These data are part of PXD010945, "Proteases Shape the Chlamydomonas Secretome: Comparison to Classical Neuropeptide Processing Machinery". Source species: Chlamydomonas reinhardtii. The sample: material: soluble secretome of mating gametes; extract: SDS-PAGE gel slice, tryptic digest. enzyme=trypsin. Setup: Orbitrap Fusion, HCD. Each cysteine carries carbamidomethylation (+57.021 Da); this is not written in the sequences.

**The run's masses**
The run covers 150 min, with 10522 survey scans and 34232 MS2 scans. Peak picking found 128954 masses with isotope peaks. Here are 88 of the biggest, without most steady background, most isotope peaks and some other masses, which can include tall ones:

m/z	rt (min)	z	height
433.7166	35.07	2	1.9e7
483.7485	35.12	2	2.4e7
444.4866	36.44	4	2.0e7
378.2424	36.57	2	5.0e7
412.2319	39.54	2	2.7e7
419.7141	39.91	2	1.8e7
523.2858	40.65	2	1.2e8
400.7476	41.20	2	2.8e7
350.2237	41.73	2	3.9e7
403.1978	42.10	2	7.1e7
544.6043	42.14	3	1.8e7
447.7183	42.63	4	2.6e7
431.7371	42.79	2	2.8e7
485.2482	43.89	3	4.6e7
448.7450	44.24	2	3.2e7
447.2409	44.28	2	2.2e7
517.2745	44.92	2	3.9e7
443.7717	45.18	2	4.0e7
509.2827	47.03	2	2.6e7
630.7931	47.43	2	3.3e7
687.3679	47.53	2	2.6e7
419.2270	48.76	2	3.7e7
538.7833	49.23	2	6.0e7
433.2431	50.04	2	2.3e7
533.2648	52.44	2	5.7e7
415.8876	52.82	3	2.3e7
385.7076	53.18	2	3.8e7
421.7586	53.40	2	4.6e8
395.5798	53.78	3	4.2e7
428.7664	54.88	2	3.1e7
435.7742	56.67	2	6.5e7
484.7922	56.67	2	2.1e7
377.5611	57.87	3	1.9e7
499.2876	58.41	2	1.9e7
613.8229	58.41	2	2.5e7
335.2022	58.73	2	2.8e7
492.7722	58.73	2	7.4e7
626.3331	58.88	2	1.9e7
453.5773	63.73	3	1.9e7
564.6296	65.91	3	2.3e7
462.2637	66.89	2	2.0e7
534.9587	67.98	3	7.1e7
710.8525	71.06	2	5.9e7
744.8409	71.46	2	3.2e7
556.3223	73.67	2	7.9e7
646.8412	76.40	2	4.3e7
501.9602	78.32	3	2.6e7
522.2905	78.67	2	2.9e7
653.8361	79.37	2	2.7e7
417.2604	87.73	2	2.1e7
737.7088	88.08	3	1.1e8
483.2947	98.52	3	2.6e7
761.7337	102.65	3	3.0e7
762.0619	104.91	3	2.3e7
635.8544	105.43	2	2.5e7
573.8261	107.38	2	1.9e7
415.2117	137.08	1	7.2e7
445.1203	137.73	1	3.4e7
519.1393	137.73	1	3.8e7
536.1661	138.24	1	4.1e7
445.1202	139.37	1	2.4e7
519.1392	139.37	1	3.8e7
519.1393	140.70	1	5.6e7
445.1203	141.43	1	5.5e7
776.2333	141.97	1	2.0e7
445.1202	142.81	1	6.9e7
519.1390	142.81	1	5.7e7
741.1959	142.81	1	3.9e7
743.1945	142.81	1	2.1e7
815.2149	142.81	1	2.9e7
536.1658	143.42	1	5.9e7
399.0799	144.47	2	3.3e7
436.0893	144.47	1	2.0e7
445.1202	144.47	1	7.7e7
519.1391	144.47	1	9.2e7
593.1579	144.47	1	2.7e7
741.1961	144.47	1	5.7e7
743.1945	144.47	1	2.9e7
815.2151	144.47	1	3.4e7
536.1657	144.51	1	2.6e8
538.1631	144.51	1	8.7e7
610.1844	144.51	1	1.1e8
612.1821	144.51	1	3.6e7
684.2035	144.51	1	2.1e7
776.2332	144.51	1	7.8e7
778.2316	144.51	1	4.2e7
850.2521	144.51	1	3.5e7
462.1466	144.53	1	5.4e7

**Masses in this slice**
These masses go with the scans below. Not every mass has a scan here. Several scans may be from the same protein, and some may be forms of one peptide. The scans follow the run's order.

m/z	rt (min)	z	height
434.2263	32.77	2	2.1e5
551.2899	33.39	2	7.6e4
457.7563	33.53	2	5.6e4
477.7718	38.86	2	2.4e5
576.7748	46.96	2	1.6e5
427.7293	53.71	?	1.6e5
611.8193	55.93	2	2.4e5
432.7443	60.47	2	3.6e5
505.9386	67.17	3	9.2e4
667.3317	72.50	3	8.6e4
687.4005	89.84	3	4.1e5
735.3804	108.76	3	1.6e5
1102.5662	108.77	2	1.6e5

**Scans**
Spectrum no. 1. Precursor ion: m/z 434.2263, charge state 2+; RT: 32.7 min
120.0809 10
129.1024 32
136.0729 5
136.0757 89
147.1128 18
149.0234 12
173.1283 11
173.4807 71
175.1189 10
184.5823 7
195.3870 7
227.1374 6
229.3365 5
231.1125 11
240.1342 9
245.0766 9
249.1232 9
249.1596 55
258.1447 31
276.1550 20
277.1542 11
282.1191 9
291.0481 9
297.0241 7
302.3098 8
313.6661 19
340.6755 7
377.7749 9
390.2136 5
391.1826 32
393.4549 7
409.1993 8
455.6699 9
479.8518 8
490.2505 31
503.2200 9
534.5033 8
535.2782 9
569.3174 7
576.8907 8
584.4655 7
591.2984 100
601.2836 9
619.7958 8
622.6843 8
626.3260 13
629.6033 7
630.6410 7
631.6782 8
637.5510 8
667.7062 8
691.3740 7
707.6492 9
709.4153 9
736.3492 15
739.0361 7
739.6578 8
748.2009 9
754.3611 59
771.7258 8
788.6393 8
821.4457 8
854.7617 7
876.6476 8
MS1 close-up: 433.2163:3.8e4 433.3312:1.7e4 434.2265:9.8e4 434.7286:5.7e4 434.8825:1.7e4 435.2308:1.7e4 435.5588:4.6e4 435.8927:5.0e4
Rank 1: IYTVDEK
Confidence in the match: firm
Competing matches: none
From: Pyrroline-5-carboxylate reductase (CHLRE_03g154550v5, A8J7M2)
Ion assignments:
y1: 147.11
y2: 276.16
y3: 391.18
y4: 490.25
y5: 591.30
y6: 754.36
b2: 277.15
y1-H2O: 129.10
y2-H2O: 258.14
y6-H2O: 736.35
a2: 249.16
internal DE: 245.08
immonium Y: 136.08

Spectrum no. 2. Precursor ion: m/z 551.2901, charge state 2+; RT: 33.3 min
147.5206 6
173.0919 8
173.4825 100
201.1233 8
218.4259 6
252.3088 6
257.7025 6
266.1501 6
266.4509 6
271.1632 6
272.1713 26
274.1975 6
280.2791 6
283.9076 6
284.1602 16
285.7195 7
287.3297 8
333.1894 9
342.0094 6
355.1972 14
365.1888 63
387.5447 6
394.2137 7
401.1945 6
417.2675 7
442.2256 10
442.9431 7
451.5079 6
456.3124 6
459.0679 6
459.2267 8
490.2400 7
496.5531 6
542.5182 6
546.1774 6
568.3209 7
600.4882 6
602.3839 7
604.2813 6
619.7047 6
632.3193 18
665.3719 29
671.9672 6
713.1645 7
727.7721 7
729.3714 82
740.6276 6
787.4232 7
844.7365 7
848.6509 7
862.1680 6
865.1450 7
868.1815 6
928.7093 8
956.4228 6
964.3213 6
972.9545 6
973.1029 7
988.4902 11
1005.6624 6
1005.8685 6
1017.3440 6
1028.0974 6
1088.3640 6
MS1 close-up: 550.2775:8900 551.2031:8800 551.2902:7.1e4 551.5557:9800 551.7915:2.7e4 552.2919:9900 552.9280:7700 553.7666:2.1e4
Rank 1: ISTAPPVM[+15.9949]NR
Confidence in the match: good
Competing matches: none
From: ATP-dependent Clp protease proteolytic subunit (CHLRE_14g619100v5, A0A2K3CXW8)
Ion assignments:
y5: 632.32
y6: 729.37
y6++: 365.19
y9: 988.49
b2: 201.12
y5-CH4SO: 568.32
y6-CH4SO: 665.37
y6-CH4SO++: 333.19
y8-H2O++: 442.23
b3-H2O: 284.16
b4-H2O: 355.20
internal APP: 266.15

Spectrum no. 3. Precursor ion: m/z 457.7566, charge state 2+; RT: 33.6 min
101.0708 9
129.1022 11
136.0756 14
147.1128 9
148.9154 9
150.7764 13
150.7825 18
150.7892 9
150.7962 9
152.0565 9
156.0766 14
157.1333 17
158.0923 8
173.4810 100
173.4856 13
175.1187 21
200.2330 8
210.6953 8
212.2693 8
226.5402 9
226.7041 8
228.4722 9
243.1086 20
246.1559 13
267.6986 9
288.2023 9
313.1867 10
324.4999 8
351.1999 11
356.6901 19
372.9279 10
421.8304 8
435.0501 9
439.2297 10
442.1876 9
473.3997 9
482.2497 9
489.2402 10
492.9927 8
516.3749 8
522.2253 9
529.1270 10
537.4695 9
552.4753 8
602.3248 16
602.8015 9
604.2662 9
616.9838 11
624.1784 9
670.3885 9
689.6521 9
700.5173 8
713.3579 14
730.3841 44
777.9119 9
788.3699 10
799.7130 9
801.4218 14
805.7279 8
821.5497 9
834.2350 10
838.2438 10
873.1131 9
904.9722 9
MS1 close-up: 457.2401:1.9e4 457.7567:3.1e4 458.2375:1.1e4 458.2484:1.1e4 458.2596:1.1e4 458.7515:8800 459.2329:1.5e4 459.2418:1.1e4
Rank 1: LAQLNEAR
Confidence in the match: firm
Competing matches: none
From: Uncharacterized protein (CHLRE_12g485000v5, A8JHR6)
Ion assignments:
y1: 175.12
y2: 246.16
y4: 489.24
y5: 602.32
y6: 730.38
y7: 801.42
b3: 313.19
y1-NH3: 158.09
y6-NH3: 713.36
y6-H2O++: 356.69
a2: 157.13
immonium Q: 101.07

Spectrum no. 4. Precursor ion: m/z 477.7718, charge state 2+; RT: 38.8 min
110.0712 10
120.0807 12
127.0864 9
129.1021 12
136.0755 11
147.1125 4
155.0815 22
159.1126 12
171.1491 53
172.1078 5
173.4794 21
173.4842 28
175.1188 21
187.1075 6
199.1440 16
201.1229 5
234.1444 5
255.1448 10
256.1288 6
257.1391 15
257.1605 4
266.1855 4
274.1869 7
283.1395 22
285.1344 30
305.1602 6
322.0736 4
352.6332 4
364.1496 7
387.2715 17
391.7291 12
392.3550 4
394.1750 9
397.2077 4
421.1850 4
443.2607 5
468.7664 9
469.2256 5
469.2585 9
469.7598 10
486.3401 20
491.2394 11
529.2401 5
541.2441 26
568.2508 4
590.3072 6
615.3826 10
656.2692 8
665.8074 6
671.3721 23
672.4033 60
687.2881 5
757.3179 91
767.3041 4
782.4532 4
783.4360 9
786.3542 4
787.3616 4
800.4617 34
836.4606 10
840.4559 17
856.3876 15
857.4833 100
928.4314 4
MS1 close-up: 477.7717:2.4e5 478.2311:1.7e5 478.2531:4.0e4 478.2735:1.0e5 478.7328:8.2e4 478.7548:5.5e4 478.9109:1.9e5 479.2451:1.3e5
Rank 1: PGQGEVLVR
Confidence in the match: firm
Competing matches: none
From: Enoyl reductase (ER) domain-containing protein (CHLRE_11g476550v5, A8J6Y3)
Ion assignments:
y1: 175.12
y2: 274.19
y3: 387.27
y4: 486.34
y5: 615.38
y6: 672.40
y7: 800.46
y8: 857.48
b2: 155.08
b3: 283.14
y2-NH3: 257.16
y7-H2O: 782.45
y7-NH3: 783.44
y7-H2O++: 391.73
y8-NH3: 840.46
a2: 127.09
a3: 255.14
prec-H2O++: 468.77
prec-NH3++: 469.26
prec-NH3++ isotope: 469.76

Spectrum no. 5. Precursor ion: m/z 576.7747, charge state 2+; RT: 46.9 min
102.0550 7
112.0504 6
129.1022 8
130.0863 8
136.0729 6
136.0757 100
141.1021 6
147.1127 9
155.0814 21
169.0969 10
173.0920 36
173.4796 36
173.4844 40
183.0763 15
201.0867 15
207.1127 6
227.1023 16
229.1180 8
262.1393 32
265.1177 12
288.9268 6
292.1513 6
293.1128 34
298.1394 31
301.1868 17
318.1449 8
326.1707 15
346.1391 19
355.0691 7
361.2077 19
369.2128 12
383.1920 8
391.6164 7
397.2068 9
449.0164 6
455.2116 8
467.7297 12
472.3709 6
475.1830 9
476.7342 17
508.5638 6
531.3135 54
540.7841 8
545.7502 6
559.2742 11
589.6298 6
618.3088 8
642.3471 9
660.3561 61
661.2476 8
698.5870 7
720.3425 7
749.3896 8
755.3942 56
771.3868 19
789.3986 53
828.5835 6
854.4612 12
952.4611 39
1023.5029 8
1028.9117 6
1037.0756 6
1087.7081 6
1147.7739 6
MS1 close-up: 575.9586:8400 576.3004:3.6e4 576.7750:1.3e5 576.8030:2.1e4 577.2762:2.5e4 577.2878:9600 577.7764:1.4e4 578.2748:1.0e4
Rank 1: EAYEEGLVDK
Confidence in the match: firm
Competing matches: none
From: ATP-dependent Clp protease proteolytic subunit (CHLRE_14g619100v5, A0A2K3CXW8)
Ion assignments:
y1: 147.11
y2: 262.14
y3: 361.21
y5: 531.31
y6: 660.36
y7: 789.40
y8: 952.46
y8++: 476.73
y9: 1023.50
b2: 201.09
y1-H2O: 129.10
y1-NH3: 130.09
y6-H2O: 642.35
y7-H2O: 771.39
y8-H2O++: 467.73
b2-H2O: 183.08
b3-H2O: 346.14
b4-H2O: 475.18
b6-H2O: 661.25
a1: 102.06
a2: 173.09
internal YE-CO: 265.12
internal YE: 293.11
immonium Y: 136.08

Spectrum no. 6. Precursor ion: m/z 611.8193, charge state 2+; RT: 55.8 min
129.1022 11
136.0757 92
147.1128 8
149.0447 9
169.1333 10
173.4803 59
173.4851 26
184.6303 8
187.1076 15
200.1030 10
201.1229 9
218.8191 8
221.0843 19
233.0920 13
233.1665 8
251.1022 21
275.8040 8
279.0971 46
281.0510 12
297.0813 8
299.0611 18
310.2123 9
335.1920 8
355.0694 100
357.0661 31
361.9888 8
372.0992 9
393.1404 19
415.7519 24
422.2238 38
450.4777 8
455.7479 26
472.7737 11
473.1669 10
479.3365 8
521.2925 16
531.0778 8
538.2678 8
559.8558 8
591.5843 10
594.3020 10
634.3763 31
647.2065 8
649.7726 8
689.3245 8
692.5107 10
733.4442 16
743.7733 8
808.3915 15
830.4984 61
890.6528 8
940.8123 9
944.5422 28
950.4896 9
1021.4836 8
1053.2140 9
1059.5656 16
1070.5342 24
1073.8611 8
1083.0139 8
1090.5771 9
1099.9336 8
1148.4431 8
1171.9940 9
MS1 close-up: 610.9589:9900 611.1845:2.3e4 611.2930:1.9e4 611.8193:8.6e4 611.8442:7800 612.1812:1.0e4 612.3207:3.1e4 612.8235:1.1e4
Rank 1: YDNPVLVSTSK
Confidence in the match: firm
Competing matches: none
From: 28 kDa inner dynein arm light chain, axonemal (IDA4, Q39604)
Ion assignments:
y1: 147.11
y3: 335.19
y4: 422.22
y5: 521.29
y6: 634.38
y7: 733.44
y8: 830.50
y8++: 415.75
y9: 944.54
y9++: 472.77
y10: 1059.57
b2: 279.10
b3: 393.14
y1-H2O: 129.10
b4-NH3: 473.17
a2: 251.10
internal VS: 187.11
internal PVL: 310.21
immonium Y: 136.08

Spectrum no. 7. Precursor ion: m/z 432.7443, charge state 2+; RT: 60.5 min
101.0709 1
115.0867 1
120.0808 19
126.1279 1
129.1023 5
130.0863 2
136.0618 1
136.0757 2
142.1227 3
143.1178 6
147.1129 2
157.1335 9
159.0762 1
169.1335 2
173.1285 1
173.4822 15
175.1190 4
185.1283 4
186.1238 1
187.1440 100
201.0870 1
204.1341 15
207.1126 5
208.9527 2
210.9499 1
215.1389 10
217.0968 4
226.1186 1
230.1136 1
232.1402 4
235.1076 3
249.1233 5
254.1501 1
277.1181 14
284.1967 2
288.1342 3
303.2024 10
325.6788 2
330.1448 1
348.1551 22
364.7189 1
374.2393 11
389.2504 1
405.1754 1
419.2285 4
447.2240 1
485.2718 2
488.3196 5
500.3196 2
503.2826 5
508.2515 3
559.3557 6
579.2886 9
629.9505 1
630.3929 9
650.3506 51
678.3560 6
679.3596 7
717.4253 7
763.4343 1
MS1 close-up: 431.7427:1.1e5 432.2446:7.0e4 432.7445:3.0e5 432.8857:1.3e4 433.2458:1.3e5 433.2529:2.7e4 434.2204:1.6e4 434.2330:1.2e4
Rank 1: TIFEAVGK
Confidence in the match: firm
Competing matches: none
From: Pyrroline-5-carboxylate reductase (CHLRE_03g154550v5, A8J7M2)
Ion assignments:
y1: 147.11
y2: 204.13
y3: 303.20
y4: 374.24
y5: 503.28
y6: 650.35
y6++: 325.68
y7: 763.43
b2: 215.14
y1-H2O: 129.10
y1-NH3: 130.09
y2-H2O: 186.12
y5-H2O: 485.27
a2: 187.14
internal EA: 201.09
internal FE-CO: 249.12
internal FE: 277.12
internal FEA-H2O: 330.14
internal FEA: 348.16
internal FEAV: 447.22
immonium F: 120.08
Further peaks fit a co-eluting peptide: ALVAFEGR [z=2] - y1 175.12, b2 185.13, y2 232.14, b3 284.20, y4 508.25, y5 579.29, y6 678.36

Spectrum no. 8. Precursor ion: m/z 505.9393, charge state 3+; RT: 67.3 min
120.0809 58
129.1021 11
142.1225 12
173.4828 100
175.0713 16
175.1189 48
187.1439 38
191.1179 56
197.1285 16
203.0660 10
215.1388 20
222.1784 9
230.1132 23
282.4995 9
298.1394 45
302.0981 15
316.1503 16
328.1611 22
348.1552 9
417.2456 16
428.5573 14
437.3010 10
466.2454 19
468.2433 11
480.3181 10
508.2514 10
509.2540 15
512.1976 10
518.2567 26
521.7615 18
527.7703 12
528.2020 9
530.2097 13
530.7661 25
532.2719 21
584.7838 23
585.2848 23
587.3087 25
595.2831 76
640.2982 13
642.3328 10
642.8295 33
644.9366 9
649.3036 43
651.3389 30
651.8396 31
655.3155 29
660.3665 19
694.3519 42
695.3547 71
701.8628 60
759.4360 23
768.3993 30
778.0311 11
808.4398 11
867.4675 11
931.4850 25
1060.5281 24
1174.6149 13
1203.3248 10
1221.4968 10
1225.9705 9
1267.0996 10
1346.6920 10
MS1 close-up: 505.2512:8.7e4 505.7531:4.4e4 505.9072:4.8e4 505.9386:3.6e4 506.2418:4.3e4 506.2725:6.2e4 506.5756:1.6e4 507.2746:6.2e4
Rank 1: ITQLEGDVKDLER
Confidence in the match: firm
Competing matches: none
From: 28 kDa inner dynein arm light chain, axonemal (IDA4, Q39604)
Ion assignments:
y1: 175.12
y3: 417.25
y4: 532.27
y5: 660.37
y6: 759.44
y8: 931.49
y8++: 466.25
y9: 1060.53
y9++: 530.77
y10++: 587.31
y11++: 651.34
y12++: 701.86
y12+++: 468.24
b2: 215.14
y9-H2O++: 521.76
y11-H2O++: 642.33
y11-NH3++: 642.83
b2-H2O: 197.13
a2: 187.14
internal EGD: 302.10
y11++ isotope: 651.84
Further peaks fit a co-eluting peptide: AFEDADVIHVEDR [z=3] - b3 348.16, y4 518.26, y5 655.32, y6 768.40, y7 867.47

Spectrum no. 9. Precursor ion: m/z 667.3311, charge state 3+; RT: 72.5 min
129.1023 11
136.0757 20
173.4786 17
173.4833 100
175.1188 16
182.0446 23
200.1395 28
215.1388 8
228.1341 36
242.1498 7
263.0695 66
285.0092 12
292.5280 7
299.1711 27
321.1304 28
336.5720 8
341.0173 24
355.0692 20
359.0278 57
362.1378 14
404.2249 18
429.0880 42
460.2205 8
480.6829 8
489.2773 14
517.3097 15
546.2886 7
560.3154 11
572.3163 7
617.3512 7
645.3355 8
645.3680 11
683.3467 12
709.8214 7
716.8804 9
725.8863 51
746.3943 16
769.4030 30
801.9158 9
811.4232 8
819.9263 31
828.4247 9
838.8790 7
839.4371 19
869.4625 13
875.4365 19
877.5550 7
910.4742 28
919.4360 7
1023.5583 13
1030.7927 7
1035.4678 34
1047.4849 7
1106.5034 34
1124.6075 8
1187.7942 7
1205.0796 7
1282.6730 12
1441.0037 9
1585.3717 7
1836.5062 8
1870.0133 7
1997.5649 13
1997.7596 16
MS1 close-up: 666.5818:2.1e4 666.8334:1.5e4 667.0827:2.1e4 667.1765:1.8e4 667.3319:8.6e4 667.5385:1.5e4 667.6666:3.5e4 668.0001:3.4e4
Rank 1: DM[+15.9949]VTSPAGTTIAGVHELER
Confidence in the match: firm
Competing matches: none
From: Pyrroline-5-carboxylate reductase (CHLRE_03g154550v5, A8J7M2)
Ion assignments:
y1: 175.12
y4: 546.29
y5: 683.35
y7: 839.44
y8: 910.47
y9: 1023.56
y10: 1124.61
y12: 1282.67
y14++: 725.89
y15++: 769.40
y16++: 819.93
y17++: 869.46
b2: 263.07
b3: 362.14
y14-H2O++: 716.88
internal AGV: 228.13
internal IAG: 242.15

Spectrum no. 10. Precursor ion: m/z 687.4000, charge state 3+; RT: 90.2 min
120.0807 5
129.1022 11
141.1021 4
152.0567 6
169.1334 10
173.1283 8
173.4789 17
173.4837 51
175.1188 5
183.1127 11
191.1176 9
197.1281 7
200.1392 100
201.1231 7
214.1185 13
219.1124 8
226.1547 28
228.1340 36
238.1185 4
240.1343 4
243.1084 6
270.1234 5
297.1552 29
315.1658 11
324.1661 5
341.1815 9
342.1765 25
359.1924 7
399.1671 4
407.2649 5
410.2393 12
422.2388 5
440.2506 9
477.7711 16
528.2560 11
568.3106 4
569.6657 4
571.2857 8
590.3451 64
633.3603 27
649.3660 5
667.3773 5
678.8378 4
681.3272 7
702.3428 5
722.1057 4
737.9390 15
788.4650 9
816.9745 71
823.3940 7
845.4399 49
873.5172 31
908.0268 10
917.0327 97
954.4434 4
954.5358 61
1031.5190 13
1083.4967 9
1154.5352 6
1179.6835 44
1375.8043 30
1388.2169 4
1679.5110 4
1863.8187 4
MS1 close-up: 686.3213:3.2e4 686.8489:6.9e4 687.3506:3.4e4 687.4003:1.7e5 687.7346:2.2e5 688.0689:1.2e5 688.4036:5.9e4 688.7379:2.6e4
Rank 1: NISIGTVPVPKPGQGEVLVR
Confidence in the match: good
Competing matches: none
From: Enoyl reductase (ER) domain-containing protein (CHLRE_11g476550v5, A8J6Y3)
Ion assignments:
y1: 175.12
y9: 954.54
y9++: 477.77
y11: 1179.68
y11++: 590.35
y13: 1375.80
y14++: 737.94
y15++: 788.47
y16++: 816.97
y17++: 873.52
y18++: 917.03
b2: 228.13
b3: 315.17
y18-H2O++: 908.03
b3-H2O: 297.16
b4-H2O: 410.24
b6-H2O: 568.31
b7-H2O: 667.38
a2: 200.14
internal VP-CO: 169.13
internal IS-CO: 173.13
internal IS-H2O: 183.11
internal VP: 197.13
internal IS: 201.12
internal PK: 226.15
internal GQG: 243.11
internal SIGT: 359.19

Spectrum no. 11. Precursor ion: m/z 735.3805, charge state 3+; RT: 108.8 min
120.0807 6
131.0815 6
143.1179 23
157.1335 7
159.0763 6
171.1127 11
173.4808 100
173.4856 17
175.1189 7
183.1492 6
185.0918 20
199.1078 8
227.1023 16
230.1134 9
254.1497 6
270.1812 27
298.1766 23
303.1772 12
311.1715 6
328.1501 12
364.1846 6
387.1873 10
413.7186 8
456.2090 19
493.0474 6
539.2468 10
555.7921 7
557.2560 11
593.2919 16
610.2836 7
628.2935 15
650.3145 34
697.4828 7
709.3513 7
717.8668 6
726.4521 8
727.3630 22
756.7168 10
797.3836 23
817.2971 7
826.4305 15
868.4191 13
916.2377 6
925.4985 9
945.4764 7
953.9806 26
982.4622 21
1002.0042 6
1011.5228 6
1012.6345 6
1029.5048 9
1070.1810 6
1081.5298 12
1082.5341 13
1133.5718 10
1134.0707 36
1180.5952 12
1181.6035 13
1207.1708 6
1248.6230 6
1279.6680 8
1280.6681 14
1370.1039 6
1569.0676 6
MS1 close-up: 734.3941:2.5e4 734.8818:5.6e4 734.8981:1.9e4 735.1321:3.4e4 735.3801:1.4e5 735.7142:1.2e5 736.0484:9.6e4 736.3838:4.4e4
Rank 1: [+42.0106]-AAIPETQTAVVVNAFGPDYAK
Confidence in the match: firm
Competing matches: none
From: Enoyl reductase (ER) domain-containing protein (CHLRE_11g476550v5, A8J6Y3)
Ion assignments:
y5: 593.29
y6: 650.31
y7: 797.38
y8: 868.42
y9: 982.46
y10: 1081.53
y11: 1180.60
y12: 1279.67
y18++: 953.98
b2: 185.09
b3: 298.18
y3-NH3: 364.18
y14-NH3++: 717.87
y19-NH3++: 1002.00
a3: 270.18
internal PET: 328.15
internal PETQ: 456.21
internal PETQT: 557.26
internal PETQTA: 628.29
immonium F: 120.08
y10 isotope: 1082.53
y11 isotope: 1181.60

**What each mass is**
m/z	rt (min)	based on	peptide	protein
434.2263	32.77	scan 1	IYTVDEK	Pyrroline-5-carboxylate reductase (A8J7M2)
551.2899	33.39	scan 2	ISTAPPVM[+15.9949]NR	ATP-dependent Clp protease proteolytic subunit (A0A2K3CXW8)
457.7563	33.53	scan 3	LAQLNEAR	Uncharacterized protein (A8JHR6)
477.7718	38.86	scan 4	PGQGEVLVR	Enoyl reductase (ER) domain-containing protein (A8J6Y3)
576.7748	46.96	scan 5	EAYEEGLVDK	ATP-dependent Clp protease proteolytic subunit (A0A2K3CXW8)
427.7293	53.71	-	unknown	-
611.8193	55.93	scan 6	YDNPVLVSTSK	IDA4
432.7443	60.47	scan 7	TIFEAVGK	Pyrroline-5-carboxylate reductase (A8J7M2)
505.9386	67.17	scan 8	ITQLEGDVKDLER	IDA4
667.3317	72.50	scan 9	DM[+15.9949]VTSPAGTTIAGVHELER	Pyrroline-5-carboxylate reductase (A8J7M2)
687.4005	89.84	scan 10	NISIGTVPVPKPGQGEVLVR	Enoyl reductase (ER) domain-containing protein (A8J6Y3)
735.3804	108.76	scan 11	[+42.0106]-AAIPETQTAVVVNAFGPDYAK	Enoyl reductase (ER) domain-containing protein (A8J6Y3)
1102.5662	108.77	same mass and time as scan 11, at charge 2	[+42.0106]-AAIPETQTAVVVNAFGPDYAK	Enoyl reductase (ER) domain-containing protein (A8J6Y3)

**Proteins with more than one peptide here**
- Scans 1, 7 and 9: 3 peptides of Pyrroline-5-carboxylate reductase (CHLRE_03g154550v5, A8J7M2). These scans cover residues 227-241 and 305-323 of its 347 residues.
- Scans 2 and 5: 2 peptides of ATP-dependent Clp protease proteolytic subunit (CHLRE_14g619100v5, A0A2K3CXW8). These scans cover residues 304-313 and 365-374 of its 411 residues.
- Scans 4, 10 and 11: 3 peptides of Enoyl reductase (ER) domain-containing protein (CHLRE_11g476550v5, A8J6Y3). These scans cover residues 2-42 of its 347 residues.
- Scans 6 and 8: 2 peptides of 28 kDa inner dynein arm light chain, axonemal (IDA4, Q39604). These scans cover residues 11-21 and 177-189 of its 253 residues.